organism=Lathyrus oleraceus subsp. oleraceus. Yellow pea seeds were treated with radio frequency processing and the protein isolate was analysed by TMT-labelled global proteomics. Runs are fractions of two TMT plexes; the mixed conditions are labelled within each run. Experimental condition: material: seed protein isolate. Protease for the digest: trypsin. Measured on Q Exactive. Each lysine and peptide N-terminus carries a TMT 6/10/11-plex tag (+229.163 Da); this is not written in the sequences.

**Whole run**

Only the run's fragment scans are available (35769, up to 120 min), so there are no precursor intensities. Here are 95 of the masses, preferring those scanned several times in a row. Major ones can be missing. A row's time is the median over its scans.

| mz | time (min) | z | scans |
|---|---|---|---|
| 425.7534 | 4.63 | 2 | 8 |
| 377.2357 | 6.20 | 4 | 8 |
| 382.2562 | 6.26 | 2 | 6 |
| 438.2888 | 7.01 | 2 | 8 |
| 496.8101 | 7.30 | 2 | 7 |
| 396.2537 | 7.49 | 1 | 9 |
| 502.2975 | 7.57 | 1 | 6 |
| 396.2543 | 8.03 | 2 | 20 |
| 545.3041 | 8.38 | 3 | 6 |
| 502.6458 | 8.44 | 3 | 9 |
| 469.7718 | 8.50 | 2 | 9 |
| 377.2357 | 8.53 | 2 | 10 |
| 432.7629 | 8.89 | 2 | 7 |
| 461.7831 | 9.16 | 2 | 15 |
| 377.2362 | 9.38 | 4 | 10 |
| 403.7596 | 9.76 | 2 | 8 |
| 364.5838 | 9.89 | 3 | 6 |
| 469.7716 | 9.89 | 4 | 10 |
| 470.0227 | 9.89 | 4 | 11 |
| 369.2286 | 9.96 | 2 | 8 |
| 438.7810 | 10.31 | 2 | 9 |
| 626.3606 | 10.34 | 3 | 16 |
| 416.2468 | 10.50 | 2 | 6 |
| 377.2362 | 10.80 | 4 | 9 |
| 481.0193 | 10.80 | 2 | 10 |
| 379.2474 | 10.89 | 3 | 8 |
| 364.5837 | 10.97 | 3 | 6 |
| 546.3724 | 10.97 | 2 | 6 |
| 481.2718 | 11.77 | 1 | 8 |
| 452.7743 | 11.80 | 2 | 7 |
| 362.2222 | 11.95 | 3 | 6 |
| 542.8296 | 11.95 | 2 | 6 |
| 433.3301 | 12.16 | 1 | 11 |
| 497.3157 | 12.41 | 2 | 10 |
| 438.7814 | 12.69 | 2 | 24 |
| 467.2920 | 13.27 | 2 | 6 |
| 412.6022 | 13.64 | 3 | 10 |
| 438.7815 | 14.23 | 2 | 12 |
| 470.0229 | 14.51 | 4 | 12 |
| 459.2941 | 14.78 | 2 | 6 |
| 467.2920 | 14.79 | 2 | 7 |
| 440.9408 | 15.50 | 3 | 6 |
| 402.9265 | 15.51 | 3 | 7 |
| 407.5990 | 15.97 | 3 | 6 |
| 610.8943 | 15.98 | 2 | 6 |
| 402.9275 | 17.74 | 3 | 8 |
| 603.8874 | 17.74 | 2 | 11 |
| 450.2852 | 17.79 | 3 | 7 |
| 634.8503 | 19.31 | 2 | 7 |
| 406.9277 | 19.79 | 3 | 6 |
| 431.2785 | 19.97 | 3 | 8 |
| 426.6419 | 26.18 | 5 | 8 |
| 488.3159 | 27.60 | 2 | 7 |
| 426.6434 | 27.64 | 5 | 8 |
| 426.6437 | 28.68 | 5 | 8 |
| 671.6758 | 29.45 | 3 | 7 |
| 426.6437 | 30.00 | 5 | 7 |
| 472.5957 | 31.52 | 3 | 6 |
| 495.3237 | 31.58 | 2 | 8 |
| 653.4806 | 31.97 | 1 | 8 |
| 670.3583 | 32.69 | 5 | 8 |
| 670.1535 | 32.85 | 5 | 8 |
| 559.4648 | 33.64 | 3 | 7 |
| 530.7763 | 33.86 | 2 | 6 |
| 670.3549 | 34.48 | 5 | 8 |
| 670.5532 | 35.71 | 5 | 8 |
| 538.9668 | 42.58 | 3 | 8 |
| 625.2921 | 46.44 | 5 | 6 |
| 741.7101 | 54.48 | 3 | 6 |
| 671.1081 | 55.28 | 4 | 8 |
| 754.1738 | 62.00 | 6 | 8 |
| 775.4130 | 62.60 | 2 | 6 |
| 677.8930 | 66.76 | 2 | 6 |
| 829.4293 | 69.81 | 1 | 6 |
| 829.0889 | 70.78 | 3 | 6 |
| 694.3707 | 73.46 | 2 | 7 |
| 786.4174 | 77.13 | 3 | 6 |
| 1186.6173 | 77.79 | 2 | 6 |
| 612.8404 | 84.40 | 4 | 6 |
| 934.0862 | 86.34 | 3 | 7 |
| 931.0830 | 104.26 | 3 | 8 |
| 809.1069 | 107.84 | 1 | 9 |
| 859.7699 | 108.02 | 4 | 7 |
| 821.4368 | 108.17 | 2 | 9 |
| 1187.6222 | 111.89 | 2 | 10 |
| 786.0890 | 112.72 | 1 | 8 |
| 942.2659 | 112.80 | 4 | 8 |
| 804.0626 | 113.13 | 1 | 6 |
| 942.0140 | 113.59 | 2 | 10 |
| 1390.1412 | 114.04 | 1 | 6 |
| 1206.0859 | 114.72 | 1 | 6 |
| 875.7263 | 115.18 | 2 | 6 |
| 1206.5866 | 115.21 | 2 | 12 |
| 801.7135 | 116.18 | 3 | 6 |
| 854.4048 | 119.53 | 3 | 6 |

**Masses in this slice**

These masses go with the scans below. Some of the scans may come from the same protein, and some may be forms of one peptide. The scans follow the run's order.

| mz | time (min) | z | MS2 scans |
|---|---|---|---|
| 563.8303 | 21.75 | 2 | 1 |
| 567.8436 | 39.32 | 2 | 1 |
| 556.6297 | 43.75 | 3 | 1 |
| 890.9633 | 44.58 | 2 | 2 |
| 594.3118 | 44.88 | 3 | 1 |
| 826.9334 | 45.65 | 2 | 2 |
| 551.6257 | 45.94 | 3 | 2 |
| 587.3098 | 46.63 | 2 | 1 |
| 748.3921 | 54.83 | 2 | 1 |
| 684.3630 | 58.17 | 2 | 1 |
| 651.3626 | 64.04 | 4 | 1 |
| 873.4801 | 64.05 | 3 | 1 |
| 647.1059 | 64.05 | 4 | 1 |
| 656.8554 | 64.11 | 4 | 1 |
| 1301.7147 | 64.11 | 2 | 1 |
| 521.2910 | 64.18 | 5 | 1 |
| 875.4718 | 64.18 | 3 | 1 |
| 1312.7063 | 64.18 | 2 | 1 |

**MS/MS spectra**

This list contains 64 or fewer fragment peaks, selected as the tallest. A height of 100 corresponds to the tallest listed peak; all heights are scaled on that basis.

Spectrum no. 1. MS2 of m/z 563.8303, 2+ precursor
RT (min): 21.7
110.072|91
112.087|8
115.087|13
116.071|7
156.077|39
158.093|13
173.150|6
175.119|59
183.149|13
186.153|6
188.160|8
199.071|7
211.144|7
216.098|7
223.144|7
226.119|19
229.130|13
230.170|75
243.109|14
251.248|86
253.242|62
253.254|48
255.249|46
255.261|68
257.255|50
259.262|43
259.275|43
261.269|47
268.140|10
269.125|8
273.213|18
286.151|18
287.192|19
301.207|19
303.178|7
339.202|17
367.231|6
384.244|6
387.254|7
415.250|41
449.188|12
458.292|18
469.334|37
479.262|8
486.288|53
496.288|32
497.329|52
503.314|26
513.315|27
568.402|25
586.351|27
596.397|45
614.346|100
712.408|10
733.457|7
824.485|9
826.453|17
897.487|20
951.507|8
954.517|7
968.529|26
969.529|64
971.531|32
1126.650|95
Peaks accounted for: 175.119 (y1 +R); 303.178 (y2 +Q); 513.315 (y4 +PL); 712.408 (y6 +AQ); 826.453 (y7 +N); 301.207 (b1 +A); 415.250 (b2 +N); 486.288 (b3 +A); 614.346 (b4 +Q); 824.485 (b6 +PL); 158.093 (y1-17); 286.151 (y2-17); 496.288 (y4-17); 273.213 (a1); 387.254 (a2); 458.292 (a3); 586.351 (a4); 1126.650 (precursor); 339.202 (internal-QPL); 112.087 (imm. R-17); 230.170 (cleaved tag)
Candidates:
  ANAQPLQR 99%

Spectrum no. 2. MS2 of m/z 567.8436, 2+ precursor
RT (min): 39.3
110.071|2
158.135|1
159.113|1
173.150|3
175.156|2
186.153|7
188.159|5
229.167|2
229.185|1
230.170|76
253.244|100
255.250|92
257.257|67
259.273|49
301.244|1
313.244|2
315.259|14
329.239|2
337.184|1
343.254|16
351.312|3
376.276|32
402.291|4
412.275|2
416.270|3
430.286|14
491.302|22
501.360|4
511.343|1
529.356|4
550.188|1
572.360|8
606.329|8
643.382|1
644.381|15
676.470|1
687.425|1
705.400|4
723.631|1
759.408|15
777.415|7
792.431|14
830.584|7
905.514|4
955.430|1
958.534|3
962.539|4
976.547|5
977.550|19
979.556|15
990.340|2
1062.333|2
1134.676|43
Peaks accounted for: -
Candidates: not identified

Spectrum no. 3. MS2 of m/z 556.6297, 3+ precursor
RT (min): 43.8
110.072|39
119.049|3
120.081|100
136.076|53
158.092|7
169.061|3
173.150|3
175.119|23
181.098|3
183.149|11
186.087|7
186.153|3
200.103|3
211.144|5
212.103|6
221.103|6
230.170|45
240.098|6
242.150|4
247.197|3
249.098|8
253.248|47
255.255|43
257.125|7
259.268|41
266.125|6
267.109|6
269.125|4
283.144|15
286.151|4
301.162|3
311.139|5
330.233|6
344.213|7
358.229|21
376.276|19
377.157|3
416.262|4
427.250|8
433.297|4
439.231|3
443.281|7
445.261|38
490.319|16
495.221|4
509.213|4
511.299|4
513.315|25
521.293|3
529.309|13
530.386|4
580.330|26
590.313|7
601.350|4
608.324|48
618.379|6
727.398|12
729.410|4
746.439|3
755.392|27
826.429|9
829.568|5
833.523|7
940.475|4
Peaks accounted for: 175.119 (y1 +R); 416.262 (y3 +LQ); 529.309 (y4 +P(ox)); 358.229 (b1 +Q); 445.261 (b2 +S); 608.324 (b3 +Y); 755.392 (b4 +F); 826.429 (b5 +A); 940.475 (b6 +N); 158.092 (y1-17); 286.151 (y2-17); 511.299 (y4-18); 427.250 (b2-18); 590.313 (b3-18); 330.233 (a1); 580.330 (a3); 727.398 (a4); 186.087 (internal-AN); 200.103 (internal-AQ); 242.150 (internal-LQ); 257.125 (internal-ANA); 283.144 (internal-YF-28); 311.139 (internal-YF); 120.081 (imm. F); 136.076 (imm. Y); 230.170 (cleaved tag)
Candidates:
  QSYFANAQP(ox)LQR 75%

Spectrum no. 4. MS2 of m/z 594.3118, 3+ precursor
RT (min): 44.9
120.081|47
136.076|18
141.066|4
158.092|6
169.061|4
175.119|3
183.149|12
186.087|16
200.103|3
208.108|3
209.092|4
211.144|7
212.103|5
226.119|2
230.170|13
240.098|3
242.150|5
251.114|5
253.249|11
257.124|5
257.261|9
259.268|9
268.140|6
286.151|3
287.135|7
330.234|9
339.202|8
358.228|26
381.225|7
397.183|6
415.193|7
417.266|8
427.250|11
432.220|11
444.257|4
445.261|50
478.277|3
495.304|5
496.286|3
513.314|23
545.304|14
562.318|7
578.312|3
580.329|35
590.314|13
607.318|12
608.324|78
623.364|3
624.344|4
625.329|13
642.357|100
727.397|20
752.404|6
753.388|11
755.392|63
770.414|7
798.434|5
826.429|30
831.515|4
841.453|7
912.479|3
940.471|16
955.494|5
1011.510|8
Peaks accounted for: 432.220 (y3 +QRE); 545.304 (y4 +L); 642.357 (y5 +P); 770.414 (y6 +Q); 841.453 (y7 +A); 955.494 (y8 +N); 358.228 (b1 +Q); 445.261 (b2 +S); 608.324 (b3 +Y); 755.392 (b4 +F); 826.429 (b5 +A); 940.471 (b6 +N); 1011.510 (b7 +A); 286.151 (y2-18); 287.135 (y2-17); 415.193 (y3-17); 624.344 (y5-18); 625.329 (y5-17); 752.404 (y6-18); 753.388 (y6-17); 427.250 (b2-18); 590.314 (b3-18); 330.234 (a1); 417.266 (a2); 580.329 (a3); 727.397 (a4); 798.434 (a5); 912.479 (a6); 158.092 (internal-AN-28); 183.149 (internal-PL-28); 186.087 (internal-AN); 200.103 (internal-AQ); 211.144 (internal-PL); 226.119 (internal-QP); 242.150 (internal-LQ); 257.124 (internal-ANA); 339.202 (internal-QPL); 495.304 (internal-PLQR); 120.081 (imm. F); 136.076 (imm. Y); 230.170 (cleaved tag)
Candidates:
  QSYFANAQPLQRE 99%

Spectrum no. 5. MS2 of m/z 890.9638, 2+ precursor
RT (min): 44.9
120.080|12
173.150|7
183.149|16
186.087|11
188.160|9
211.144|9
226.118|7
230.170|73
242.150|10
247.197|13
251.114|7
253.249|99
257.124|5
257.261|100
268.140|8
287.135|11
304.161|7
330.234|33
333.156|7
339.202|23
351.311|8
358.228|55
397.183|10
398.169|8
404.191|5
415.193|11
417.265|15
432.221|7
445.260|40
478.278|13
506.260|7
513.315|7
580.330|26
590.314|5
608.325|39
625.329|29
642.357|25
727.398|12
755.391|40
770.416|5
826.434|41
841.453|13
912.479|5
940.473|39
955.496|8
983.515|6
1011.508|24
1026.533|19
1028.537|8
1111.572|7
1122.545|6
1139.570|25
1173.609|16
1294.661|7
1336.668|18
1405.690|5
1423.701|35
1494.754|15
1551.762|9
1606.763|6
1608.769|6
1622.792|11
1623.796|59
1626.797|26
The same neutral mass as scan 4, at another charge and at about the same time. Shared peaks include scan 4's b5, b6, b7, y3, y5, y6, y7 and y8.
Peaks accounted for: 304.161 (y2 +RE); 432.221 (y3 +Q); 642.357 (y5 +PL); 770.416 (y6 +Q); 841.453 (y7 +A); 955.496 (y8 +N); 1026.533 (y9 +A); 1173.609 (y10 +F); 1336.668 (y11 +Y); 1423.701 (y12 +S); 358.228 (b1 +Q); 445.260 (b2 +S); 608.325 (b3 +Y); 755.391 (b4 +F); 826.434 (b5 +A); 940.473 (b6 +N); 1011.508 (b7 +A); 1139.570 (b8 +Q); 287.135 (y2-17); 415.193 (y3-17); 625.329 (y5-17); 1405.690 (y12-18); 590.314 (b3-18); 1122.545 (b8-17); 330.234 (a1); 417.265 (a2); 580.330 (a3); 727.398 (a4); 912.479 (a6); 983.515 (a7); 1111.572 (a8); 183.149 (internal-PL-28); 186.087 (internal-AN); 211.144 (internal-PL); 226.118 (internal-QP); 242.150 (internal-LQ); 257.124 (internal-ANA); 333.156 (internal-FAN); 339.202 (internal-QPL); 398.169 (internal-SYF); 404.191 (internal-FANA); 120.080 (imm. F); 230.170 (cleaved tag)
Candidates:
  QSYFANAQPLQRE 99%

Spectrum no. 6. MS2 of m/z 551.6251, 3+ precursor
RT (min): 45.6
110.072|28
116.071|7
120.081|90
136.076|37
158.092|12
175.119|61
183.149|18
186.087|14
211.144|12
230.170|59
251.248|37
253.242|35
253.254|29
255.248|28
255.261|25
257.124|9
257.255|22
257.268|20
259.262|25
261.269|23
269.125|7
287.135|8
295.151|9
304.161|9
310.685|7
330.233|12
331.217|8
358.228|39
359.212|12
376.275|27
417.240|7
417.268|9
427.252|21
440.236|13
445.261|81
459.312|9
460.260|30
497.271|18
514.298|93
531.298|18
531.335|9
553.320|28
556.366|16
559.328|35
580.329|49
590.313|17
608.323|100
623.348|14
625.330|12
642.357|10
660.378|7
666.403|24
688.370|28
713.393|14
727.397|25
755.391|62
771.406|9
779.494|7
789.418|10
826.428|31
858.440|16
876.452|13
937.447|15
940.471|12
Compared with scan 5, the neutral mass is about 128.06 Da lighter. The peaks in common include that scan's b1, b2, b3, b4, b5 and b6. Moved by the same mass: scan 5's y3 to 304.161 (y2 here), y5 to 514.298 (y4 here), y6 to 642.357 (y5 here), y7 to 713.393 (y6 here).
Peaks accounted for: 175.119 (y1 +R); 304.161 (y2 +Q(deam)); 514.298 (y4 +PL); 642.357 (y5 +Q); 713.393 (y6 +A); 358.228 (b1 +Q); 445.261 (b2 +S); 608.323 (b3 +Y); 755.391 (b4 +F); 826.428 (b5 +A); 940.471 (b6 +N); 158.092 (y1-17); 287.135 (y2-17); 497.271 (y4-17); 625.330 (y5-17); 427.252 (b2-18); 590.313 (b3-18); 330.233 (a1); 417.268 (a2); 580.329 (a3); 727.397 (a4); 183.149 (internal-PL-28); 186.087 (internal-AN); 211.144 (internal-PL); 257.124 (internal-ANA); 120.081 (imm. F); 136.076 (imm. Y); 230.170 (cleaved tag)
Candidates:
  QSYFANAQPLQ(deam)R 99%

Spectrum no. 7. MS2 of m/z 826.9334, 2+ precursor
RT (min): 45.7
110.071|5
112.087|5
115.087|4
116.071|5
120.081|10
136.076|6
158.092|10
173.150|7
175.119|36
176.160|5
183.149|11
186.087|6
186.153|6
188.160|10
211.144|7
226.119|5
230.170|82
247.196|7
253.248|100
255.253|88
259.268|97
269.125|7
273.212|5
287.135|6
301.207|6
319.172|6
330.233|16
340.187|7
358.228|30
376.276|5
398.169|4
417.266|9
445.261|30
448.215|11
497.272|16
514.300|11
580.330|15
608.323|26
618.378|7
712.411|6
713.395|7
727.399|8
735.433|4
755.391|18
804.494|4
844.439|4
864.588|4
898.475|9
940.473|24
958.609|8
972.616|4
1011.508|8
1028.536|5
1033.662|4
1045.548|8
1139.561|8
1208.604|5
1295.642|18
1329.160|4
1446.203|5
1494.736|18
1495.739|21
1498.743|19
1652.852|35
Same neutral mass as scan 6, at another charge and at about the same time. Shared peaks include scan 6's b1, b2, b3, b4, b6, y1, y4 and y6.
Peaks accounted for: 175.119 (y1 +R); 514.300 (y4 +PLQ(deam)); 713.395 (y6 +AQ); 898.475 (y8 +AN); 1045.548 (y9 +F); 1208.604 (y10 +Y); 1295.642 (y11 +S); 358.228 (b1 +Q); 445.261 (b2 +S); 608.323 (b3 +Y); 755.391 (b4 +F); 940.473 (b6 +AN); 1011.508 (b7 +A); 1139.561 (b8 +Q); 158.092 (y1-17); 287.135 (y2-17); 497.272 (y4-17); 330.233 (a1); 417.266 (a2); 580.330 (a3); 727.399 (a4); 1652.852 (precursor); 340.187 (internal-PLQ(deam)); 398.169 (internal-SYF); 112.087 (imm. R-17); 120.081 (imm. F); 136.076 (imm. Y); 230.170 (cleaved tag)
Candidates:
  QSYFANAQPLQ(deam)R 99%

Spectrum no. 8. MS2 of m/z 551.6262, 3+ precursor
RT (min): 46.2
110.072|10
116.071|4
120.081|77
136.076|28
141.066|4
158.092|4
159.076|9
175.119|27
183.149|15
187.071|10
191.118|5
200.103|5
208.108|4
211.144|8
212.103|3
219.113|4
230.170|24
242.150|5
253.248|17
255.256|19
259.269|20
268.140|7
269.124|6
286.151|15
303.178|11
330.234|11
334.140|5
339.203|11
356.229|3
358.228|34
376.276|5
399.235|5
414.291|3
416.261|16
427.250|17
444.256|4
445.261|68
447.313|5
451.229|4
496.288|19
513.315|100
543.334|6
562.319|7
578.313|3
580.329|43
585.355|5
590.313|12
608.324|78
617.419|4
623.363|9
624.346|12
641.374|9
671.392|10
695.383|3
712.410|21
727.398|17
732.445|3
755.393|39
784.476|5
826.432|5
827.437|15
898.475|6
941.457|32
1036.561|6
Same precursor as scan 6. A modification may sit on another residue here, which would move the fragments between the two sites. The peaks in common include scan 6's b1, b2, b3, b4, b5 and y1.
Peaks accounted for: 175.119 (y1 +R); 303.178 (y2 +Q); 416.261 (y3 +L); 513.315 (y4 +P); 641.374 (y5 +Q); 712.410 (y6 +A); 827.437 (y7 +N(deam)); 898.475 (y8 +A); 358.228 (b1 +Q); 445.261 (b2 +S); 608.324 (b3 +Y); 755.393 (b4 +F); 826.432 (b5 +A); 941.457 (b6 +N(deam)); 158.092 (y1-17); 286.151 (y2-17); 399.235 (y3-17); 496.288 (y4-17); 624.346 (y5-17); 695.383 (y6-17); 427.250 (b2-18); 590.313 (b3-18); 330.234 (a1); 580.329 (a3); 727.398 (a4); 159.076 (internal-AN(deam)-28); 183.149 (internal-PL-28); 187.071 (internal-AN(deam)); 191.118 (internal-FA-28); 200.103 (internal-AQ); 211.144 (internal-PL); 219.113 (internal-FA); 242.150 (internal-LQ); 334.140 (internal-FAN(deam)); 339.203 (internal-QPL); 120.081 (imm. F); 136.076 (imm. Y); 230.170 (cleaved tag)
Candidates:
  QSYFAN(deam)AQPLQR 99%

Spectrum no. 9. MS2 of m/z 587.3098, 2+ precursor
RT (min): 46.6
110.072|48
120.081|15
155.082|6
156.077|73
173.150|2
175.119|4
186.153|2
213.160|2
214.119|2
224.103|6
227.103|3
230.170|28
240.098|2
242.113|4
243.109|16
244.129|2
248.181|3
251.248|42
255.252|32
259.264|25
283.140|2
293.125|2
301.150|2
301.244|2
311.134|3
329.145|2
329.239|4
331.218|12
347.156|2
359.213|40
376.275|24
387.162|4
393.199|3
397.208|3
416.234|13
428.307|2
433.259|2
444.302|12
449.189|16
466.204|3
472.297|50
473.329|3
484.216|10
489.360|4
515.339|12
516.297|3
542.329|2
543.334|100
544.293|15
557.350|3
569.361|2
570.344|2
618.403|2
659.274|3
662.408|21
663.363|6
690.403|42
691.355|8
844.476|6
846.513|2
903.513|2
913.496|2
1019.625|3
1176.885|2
Peaks accounted for: 156.077 (y1 +H); 243.109 (y2 +S); 387.162 (y4 +GS); 484.216 (y5 +P); 359.213 (b1 +E); 472.297 (b2 +L); 543.334 (b3 +A); 690.403 (b4 +F); 844.476 (b6 +PG); 466.204 (y5-18); 913.496 (b7-18); 331.218 (a1); 444.302 (a2); 515.339 (a3); 662.408 (a4); 155.082 (internal-PG); 224.103 (internal-PGS-18); 242.113 (internal-PGS); 329.145 (internal-PGSS); 110.072 (imm. H); 120.081 (imm. F); 230.170 (cleaved tag)
Candidates:
  ELAFPGSSH 99%

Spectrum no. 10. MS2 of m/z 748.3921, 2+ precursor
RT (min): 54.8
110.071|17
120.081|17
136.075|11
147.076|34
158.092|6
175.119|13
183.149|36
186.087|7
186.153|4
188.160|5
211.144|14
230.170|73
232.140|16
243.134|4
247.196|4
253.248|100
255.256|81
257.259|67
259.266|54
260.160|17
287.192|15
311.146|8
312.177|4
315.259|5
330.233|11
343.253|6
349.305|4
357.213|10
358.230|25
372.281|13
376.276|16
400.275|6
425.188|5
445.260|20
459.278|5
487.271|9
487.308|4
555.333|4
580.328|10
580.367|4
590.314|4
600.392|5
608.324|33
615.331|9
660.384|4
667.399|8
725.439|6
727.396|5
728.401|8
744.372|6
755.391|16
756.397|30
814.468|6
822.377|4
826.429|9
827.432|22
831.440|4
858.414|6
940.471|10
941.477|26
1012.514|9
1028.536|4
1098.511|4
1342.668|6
Against scan 5, this peptide measures about 285.14 Da lighter. Shared peaks include scan 5's b1, b2, b3, b4, b5 and b6. Shifted by that mass: scan 5's y3 to 147.076 (y1 here), y5 to 357.213 (y3 here).
Peaks accounted for: 147.076 (y1 +Q); 260.160 (y2 +L); 357.213 (y3 +P); 358.230 (b1 +Q); 445.260 (b2 +S); 608.324 (b3 +Y); 755.391 (b4 +F); 826.429 (b5 +A); 940.471 (b6 +N); 243.134 (y2-17); 590.314 (b3-18); 330.233 (a1); 580.328 (a3); 727.396 (a4); 120.081 (imm. F); 136.075 (imm. Y); 230.170 (cleaved tag)
Candidates:
  QSYFANAQPLQ 99%

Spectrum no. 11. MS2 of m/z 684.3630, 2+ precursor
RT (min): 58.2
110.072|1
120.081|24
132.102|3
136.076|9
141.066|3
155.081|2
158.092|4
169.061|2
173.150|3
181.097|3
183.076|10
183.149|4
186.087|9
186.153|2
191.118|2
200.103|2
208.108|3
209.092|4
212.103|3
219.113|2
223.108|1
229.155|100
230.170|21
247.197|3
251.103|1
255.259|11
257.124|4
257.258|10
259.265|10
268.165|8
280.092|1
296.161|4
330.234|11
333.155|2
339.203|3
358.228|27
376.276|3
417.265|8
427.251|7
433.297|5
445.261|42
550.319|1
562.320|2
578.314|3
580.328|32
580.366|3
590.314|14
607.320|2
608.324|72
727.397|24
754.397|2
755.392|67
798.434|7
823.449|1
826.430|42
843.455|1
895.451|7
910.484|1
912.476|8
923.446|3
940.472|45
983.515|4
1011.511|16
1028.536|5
Compared with scan 10, the neutral mass is about 128.06 Da lighter. Recurring here: scan 10's b1, b2, b3, b4, b5 and b6. Moved by the same mass: that scan's y2 to 132.102 (y1 here), y3 to 229.155 (y2 here).
Peaks accounted for: 132.102 (y1 +L); 229.155 (y2 +P); 358.228 (b1 +Q); 445.261 (b2 +S); 608.324 (b3 +Y); 755.392 (b4 +F); 826.430 (b5 +A); 940.472 (b6 +N); 1011.511 (b7 +A); 339.203 (y3-18); 427.251 (b2-18); 590.314 (b3-18); 330.234 (a1); 417.265 (a2); 580.328 (a3); 727.397 (a4); 798.434 (a5); 912.476 (a6); 983.515 (a7); 158.092 (internal-AN-28); 186.087 (internal-AN); 191.118 (internal-FA-28); 200.103 (internal-AQ); 219.113 (internal-FA); 223.108 (internal-SY-28); 251.103 (internal-SY); 257.124 (internal-ANA); 333.155 (internal-FAN); 120.081 (imm. F); 136.076 (imm. Y); 230.170 (cleaved tag)
Candidates:
  QSYFANAQPL 99%

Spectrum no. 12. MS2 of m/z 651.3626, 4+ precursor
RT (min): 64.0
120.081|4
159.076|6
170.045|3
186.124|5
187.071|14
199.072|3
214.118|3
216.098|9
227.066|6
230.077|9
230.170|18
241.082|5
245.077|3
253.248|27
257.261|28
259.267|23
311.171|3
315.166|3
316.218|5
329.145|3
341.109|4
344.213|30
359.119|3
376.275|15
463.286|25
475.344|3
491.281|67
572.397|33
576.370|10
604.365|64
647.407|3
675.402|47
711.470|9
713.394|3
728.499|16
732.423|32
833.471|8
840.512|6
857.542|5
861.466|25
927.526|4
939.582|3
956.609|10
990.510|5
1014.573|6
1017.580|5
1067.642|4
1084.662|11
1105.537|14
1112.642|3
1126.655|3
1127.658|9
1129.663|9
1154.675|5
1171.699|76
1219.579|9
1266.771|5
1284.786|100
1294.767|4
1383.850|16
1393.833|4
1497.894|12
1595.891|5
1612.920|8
Peaks accounted for: 376.275 (y1 +K); 475.344 (y2 +V); 572.397 (y3 +P); 728.499 (y4 +R); 857.542 (y5 +E); 956.609 (y6 +V); 1084.662 (y7 +Q); 1171.699 (y8 +S); 1284.786 (y9 +I); 1383.850 (y10 +V); 1497.894 (y11 +N); 1612.920 (y12 +D); 344.213 (b1 +N); 491.281 (b2 +F); 604.365 (b3 +L); 675.402 (b4 +A); 732.423 (b5 +G); 861.466 (b6 +E); 990.510 (b7 +E); 1105.537 (b8 +D); 1219.579 (b9 +N); 711.470 (y4-17); 840.512 (y5-17); 939.582 (y6-17); 1067.642 (y7-17); 1154.675 (y8-17); 1266.771 (y9-18); 1595.891 (y12-17); 316.218 (a1); 463.286 (a2); 576.370 (a3); 647.407 (a4); 833.471 (a6); 159.076 (internal-GE-28); 186.124 (internal-NV-28); 187.071 (internal-GE); 214.118 (internal-NV); 216.098 (internal-SQ); 227.066 (internal-ED-18); 230.077 (internal-DN); 245.077 (internal-ED); 315.166 (internal-SQV); 329.145 (internal-DNV); 341.109 (internal-EDN-18); 359.119 (internal-EDN); 120.081 (imm. F); 230.170 (cleaved tag)
Candidates:
  NFLAGEEDNVISQVERPVK 99%

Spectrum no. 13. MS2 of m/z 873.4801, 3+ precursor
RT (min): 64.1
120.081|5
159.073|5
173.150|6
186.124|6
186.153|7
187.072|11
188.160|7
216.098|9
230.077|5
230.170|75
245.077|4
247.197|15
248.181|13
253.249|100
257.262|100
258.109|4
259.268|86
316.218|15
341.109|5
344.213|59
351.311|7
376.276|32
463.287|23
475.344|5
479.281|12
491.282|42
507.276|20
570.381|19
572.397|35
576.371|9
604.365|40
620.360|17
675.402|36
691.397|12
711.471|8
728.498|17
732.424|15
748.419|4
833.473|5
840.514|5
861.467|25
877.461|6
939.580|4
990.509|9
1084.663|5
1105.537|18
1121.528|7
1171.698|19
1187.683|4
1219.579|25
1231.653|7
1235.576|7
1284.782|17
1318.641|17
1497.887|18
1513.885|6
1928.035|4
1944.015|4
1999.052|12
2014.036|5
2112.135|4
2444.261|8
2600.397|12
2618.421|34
Peaks accounted for: -
Candidates: unknown

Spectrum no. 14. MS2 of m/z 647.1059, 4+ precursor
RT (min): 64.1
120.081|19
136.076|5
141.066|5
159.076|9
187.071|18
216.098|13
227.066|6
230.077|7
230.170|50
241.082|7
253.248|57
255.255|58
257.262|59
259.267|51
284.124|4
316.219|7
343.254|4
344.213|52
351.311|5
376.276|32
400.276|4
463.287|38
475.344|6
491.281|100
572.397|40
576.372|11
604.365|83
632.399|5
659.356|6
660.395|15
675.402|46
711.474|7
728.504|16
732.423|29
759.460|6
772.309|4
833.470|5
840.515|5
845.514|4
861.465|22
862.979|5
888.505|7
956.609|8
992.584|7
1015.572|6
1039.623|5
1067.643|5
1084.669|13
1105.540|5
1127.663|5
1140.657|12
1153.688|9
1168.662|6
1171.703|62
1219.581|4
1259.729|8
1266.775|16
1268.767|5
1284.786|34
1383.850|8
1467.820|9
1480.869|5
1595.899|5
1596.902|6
Against scan 12, the neutral mass is about 17.03 Da lighter. Shared peaks include that scan's y2, y3, y4, y6, y7, y8, y9 and y10. Moved by the same mass: scan 12's y11 to 1480.869, y12 to 1595.899.
Peaks accounted for: 376.276 (y1 +K); 475.344 (y2 +V); 572.397 (y3 +P); 728.504 (y4 +R); 956.609 (y6 +VE); 1084.669 (y7 +Q); 1171.703 (y8 +S); 1284.786 (y9 +I); 1383.850 (y10 +V); 1480.869 (y11 +N(-nh3)); 1595.899 (y12 +D); 862.979 (y13^2 +E); 344.213 (b1 +N); 491.281 (b2 +F); 604.365 (b3 +L); 675.402 (b4 +A); 732.423 (b5 +G); 861.465 (b6 +E); 1105.540 (b8 +ED); 711.474 (y4-17); 840.515 (y5-17); 1067.643 (y7-17); 1153.688 (y8-18); 1266.775 (y9-18); 316.219 (a1); 463.287 (a2); 576.372 (a3); 833.470 (a6); 159.076 (internal-GE-28); 187.071 (internal-GE); 216.098 (internal-SQ); 120.081 (imm. F); 230.170 (cleaved tag); 1596.902 (y12 isotope)
Candidates:
  NFLAGEEDN(-nh3)VISQVERPVK 70%

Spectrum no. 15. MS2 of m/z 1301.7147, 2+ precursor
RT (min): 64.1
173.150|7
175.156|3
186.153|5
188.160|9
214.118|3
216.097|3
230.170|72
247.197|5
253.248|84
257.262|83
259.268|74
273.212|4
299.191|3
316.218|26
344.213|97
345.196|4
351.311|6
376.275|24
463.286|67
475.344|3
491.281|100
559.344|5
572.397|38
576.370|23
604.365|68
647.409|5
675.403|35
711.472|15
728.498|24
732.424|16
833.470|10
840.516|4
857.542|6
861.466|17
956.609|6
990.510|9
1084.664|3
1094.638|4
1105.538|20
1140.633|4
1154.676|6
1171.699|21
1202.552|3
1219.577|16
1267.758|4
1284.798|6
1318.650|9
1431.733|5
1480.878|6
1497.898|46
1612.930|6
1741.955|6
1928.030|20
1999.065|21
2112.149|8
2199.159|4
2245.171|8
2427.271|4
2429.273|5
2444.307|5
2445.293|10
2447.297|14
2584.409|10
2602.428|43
The same neutral mass as scan 12, in a different charge state and at about the same time. The peaks in common include scan 12's y3, y4, y5, y6, y7, y8, y11 and y12.
Peaks accounted for: 376.275 (y1 +K); 475.344 (y2 +V); 572.397 (y3 +P); 728.498 (y4 +R); 857.542 (y5 +E); 956.609 (y6 +V); 1084.664 (y7 +Q); 1171.699 (y8 +S); 1497.898 (y11 +NVI); 1612.930 (y12 +D); 1741.955 (y13 +E); 1928.030 (y15 +GE); 1999.065 (y16 +A); 2112.149 (y17 +L); 344.213 (b1 +N); 491.281 (b2 +F); 604.365 (b3 +L); 675.403 (b4 +A); 732.424 (b5 +G); 861.466 (b6 +E); 990.510 (b7 +E); 1105.538 (b8 +D); 1219.577 (b9 +N); 1318.650 (b10 +V); 1431.733 (b11 +I); 711.472 (y4-17); 840.516 (y5-17); 1154.676 (y8-17); 1267.758 (y9-17); 1480.878 (y11-17); 1202.552 (b9-17); 316.218 (a1); 463.286 (a2); 576.370 (a3); 647.409 (a4); 833.470 (a6); 2602.428 (precursor); 214.118 (internal-NV); 216.097 (internal-SQ); 230.170 (cleaved tag)
Candidates:
  NFLAGEEDNVISQVERPVK 99%

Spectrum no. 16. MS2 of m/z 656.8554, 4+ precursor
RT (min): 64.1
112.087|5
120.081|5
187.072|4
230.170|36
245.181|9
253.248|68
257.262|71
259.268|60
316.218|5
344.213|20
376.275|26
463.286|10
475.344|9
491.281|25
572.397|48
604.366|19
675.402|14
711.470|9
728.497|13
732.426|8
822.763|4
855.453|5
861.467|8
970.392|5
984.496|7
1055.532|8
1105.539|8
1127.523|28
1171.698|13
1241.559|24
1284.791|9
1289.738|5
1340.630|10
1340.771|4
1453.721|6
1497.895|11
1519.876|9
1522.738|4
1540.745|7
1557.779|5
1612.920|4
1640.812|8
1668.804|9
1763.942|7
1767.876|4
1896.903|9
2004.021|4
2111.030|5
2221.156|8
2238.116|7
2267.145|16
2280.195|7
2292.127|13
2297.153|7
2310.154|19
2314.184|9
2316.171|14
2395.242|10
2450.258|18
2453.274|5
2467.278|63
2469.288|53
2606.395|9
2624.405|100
Compared with scan 12, the neutral mass is about 21.97 Da heavier. Shared peaks include that scan's y1, y2, y3, y4, y8, y9, y11 and y12. Moved by the same mass: scan 12's b8 to 1127.523, b9 to 1241.559.
Peaks accounted for: 376.275 (y1 +K); 475.344 (y2 +V); 572.397 (y3 +P); 728.497 (y4 +R); 1171.698 (y8); 1284.791 (y9 +I); 1497.895 (y11 +NV); 1612.920 (y12 +D); 1763.942 (y13 +E(na)); 344.213 (b1 +N); 491.281 (b2 +F); 604.366 (b3 +L); 675.402 (b4 +A); 732.426 (b5 +G); 861.467 (b6 +E); 1127.523 (b8 +E(na)D); 1241.559 (b9 +N); 1340.630 (b10 +V); 1453.721 (b11 +I); 1540.745 (b12 +S); 1668.804 (b13 +Q); 1767.876 (b14 +V); 1896.903 (b15 +E); 711.470 (y4-17); 2004.021 (y16-17); 1522.738 (b12-18); 316.218 (a1); 463.286 (a2); 1640.812 (a13); 2624.405 (precursor); 112.087 (imm. R-17); 120.081 (imm. F); 230.170 (cleaved tag)
Candidates:
  NFLAGEEDNVISQVERPVK, carrying a sodium ion in place of a proton (+21.982 Da) at an undetermined site 90%

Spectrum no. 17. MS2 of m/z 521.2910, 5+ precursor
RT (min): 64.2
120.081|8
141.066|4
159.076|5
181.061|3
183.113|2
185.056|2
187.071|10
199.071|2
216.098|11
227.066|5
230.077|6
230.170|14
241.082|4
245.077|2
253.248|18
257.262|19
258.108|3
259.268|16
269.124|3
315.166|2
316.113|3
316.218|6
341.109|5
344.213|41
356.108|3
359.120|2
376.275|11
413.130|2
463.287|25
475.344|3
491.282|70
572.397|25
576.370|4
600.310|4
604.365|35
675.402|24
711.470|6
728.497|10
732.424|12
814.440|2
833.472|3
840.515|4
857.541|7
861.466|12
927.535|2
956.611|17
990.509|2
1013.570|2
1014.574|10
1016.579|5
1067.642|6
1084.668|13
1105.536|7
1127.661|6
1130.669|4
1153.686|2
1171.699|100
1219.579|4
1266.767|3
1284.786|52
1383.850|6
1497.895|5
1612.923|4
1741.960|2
The same neutral mass as scan 12, in a different charge state and at about the same time. The peaks in common include scan 12's y5, y6, y7, y8, y9, y10, y11 and y12.
Peaks accounted for: 376.275 (y1 +K); 475.344 (y2 +V); 572.397 (y3 +P); 728.497 (y4 +R); 857.541 (y5 +E); 956.611 (y6 +V); 1084.668 (y7 +Q); 1171.699 (y8 +S); 1284.786 (y9 +I); 1383.850 (y10 +V); 1497.895 (y11 +N); 1612.923 (y12 +D); 1741.960 (y13 +E); 344.213 (b1 +N); 491.282 (b2 +F); 604.365 (b3 +L); 675.402 (b4 +A); 732.424 (b5 +G); 861.466 (b6 +E); 990.509 (b7 +E); 1105.536 (b8 +D); 1219.579 (b9 +N); 711.470 (y4-17); 840.515 (y5-17); 1067.642 (y7-17); 1153.686 (y8-18); 1266.767 (y9-18); 316.218 (a1); 463.287 (a2); 576.370 (a3); 833.472 (a6); 159.076 (internal-GE-28); 187.071 (internal-GE); 216.098 (internal-SQ); 227.066 (internal-ED-18); 230.077 (internal-DN); 245.077 (internal-ED); 258.108 (internal-AGE); 315.166 (internal-SQV); 316.113 (internal-GEE); 341.109 (internal-EDN-18); 359.120 (internal-EDN); 120.081 (imm. F); 230.170 (cleaved tag)
Candidates:
  NFLAGEEDNVISQVERPVK 99%

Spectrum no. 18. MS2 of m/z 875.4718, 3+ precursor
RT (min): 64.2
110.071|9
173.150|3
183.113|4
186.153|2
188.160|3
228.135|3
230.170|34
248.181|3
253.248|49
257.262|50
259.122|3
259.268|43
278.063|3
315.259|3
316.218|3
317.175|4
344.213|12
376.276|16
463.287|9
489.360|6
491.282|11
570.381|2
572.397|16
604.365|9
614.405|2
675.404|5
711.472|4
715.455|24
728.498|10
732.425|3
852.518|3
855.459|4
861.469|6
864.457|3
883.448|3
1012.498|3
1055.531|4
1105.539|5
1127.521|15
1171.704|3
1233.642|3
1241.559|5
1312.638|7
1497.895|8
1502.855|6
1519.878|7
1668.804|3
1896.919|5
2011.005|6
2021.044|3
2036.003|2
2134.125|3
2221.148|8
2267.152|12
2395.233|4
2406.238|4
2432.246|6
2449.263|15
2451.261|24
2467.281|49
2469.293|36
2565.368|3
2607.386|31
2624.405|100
Same neutral mass as scan 16, at another charge and at about the same time. Shared peaks include scan 16's b9, b13, b15, y1, y3, y4, y8 and y11.
Peaks accounted for: 376.276 (y1 +K); 572.397 (y3 +PV); 728.498 (y4 +R); 1171.704 (y8); 1497.895 (y11 +NVI); 2021.044 (y16); 2134.125 (y17 +L); 344.213 (b1 +N); 491.282 (b2 +F); 604.365 (b3 +L); 675.404 (b4 +A); 732.425 (b5 +G); 861.469 (b6 +E); 1012.498 (b7 +E(na)); 1127.521 (b8 +D); 1241.559 (b9 +N); 1668.804 (b13); 1896.919 (b15 +VE); 711.472 (y4-17); 2036.003 (b16-17); 316.218 (a1); 463.287 (a2); 2624.405 (precursor); 230.170 (cleaved tag)
Candidates:
  NFLAGEEDNVISQVERPVK plus a sodium ion in place of a proton (+21.982 Da), site not determined 90%

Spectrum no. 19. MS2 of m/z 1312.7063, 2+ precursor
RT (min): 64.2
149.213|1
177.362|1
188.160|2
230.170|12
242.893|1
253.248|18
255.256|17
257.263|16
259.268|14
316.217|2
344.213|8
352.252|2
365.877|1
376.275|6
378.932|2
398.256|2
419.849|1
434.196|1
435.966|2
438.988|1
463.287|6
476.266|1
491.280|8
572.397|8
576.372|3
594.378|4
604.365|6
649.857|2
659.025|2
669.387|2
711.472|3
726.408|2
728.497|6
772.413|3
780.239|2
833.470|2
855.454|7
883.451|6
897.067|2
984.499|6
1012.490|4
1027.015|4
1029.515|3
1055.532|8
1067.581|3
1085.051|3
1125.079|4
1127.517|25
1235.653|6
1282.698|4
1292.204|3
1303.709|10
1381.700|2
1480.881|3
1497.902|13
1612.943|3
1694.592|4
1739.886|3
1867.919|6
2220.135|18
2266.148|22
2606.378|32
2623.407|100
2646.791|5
Same neutral mass as scan 18, in a different charge state and at about the same time. A modification may sit on another residue here, which would move the fragments between the two sites. The peaks in common include that scan's b2, b3, b7, b8, y1, y3, y4 and y11.
Peaks accounted for: 376.275 (y1 +K); 572.397 (y3 +PV); 728.497 (y4 +R); 1497.902 (y11); 1067.581 (y17^2); 344.213 (b1 +N); 491.280 (b2 +F); 604.365 (b3 +L); 883.451 (b6 +AGE(na)); 1012.490 (b7 +E); 1127.517 (b8 +D); 1027.015 (b16^2); 1125.079 (b18^2 +PV); 711.472 (y4-17); 1480.881 (y11-17); 316.217 (a1); 463.287 (a2); 576.372 (a3); 855.454 (a6); 984.499 (a7); 1303.709 (precursor-18^2); 230.170 (cleaved tag)
Candidates:
  NFLAGEEDNVISQVERPVK with a sodium ion in place of a proton (+21.982 Da); the site is not settled 90%

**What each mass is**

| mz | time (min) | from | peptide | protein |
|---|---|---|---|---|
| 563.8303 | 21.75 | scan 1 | ANAQPLQR | vc-2 |
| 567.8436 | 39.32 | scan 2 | not assigned | - |
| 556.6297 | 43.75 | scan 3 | QSYFANAQP(ox)LQR (uncertain) | vc-2, if the peptide is right |
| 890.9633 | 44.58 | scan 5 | QSYFANAQPLQRE | vc-2 |
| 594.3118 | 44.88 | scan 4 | QSYFANAQPLQRE | vc-2 |
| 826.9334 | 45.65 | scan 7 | QSYFANAQPLQ(deam)R | vc-2 |
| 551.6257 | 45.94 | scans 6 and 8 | QSYFAN(deam)AQPLQR | vc-2 |
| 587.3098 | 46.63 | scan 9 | ELAFPGSSH | vc-2 |
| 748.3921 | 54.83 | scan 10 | QSYFANAQPLQ | vc-2 |
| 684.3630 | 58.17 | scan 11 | QSYFANAQPL | vc-2 |
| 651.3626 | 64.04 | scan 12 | NFLAGEEDNVISQVERPVK | vc-2 |
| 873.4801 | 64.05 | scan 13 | not assigned | - |
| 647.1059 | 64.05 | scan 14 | NFLAGEEDN(-nh3)VISQVERPVK (uncertain) | vc-2, if the peptide is right |
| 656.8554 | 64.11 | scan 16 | NFLAGEEDNVISQVERPVK + a sodium ion in place of a proton (+21.982 Da) (site open) | vc-2 |
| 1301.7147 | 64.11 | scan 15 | NFLAGEEDNVISQVERPVK | vc-2 |
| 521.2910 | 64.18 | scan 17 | NFLAGEEDNVISQVERPVK | vc-2 |
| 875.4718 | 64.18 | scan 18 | NFLAGEEDNVISQVERPVK with a sodium ion in place of a proton (+21.982 Da) (unlocalised) | vc-2 |
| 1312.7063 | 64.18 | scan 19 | NFLAGEEDNVISQVERPVK with a sodium ion in place of a proton (+21.982 Da) (unlocalised) | vc-2 |

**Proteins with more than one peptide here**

- Scans 1, 4, 5, 6, 7, 8, 9, 10, 11, 12, 15, 16, 17, 18 and 19: 7 peptides of Vicilin 47k (vc-2, D3VNE0). These scans cover residues 391-418 and 429-441 of its 441 residues. Scans 3 and 14 may belong here too.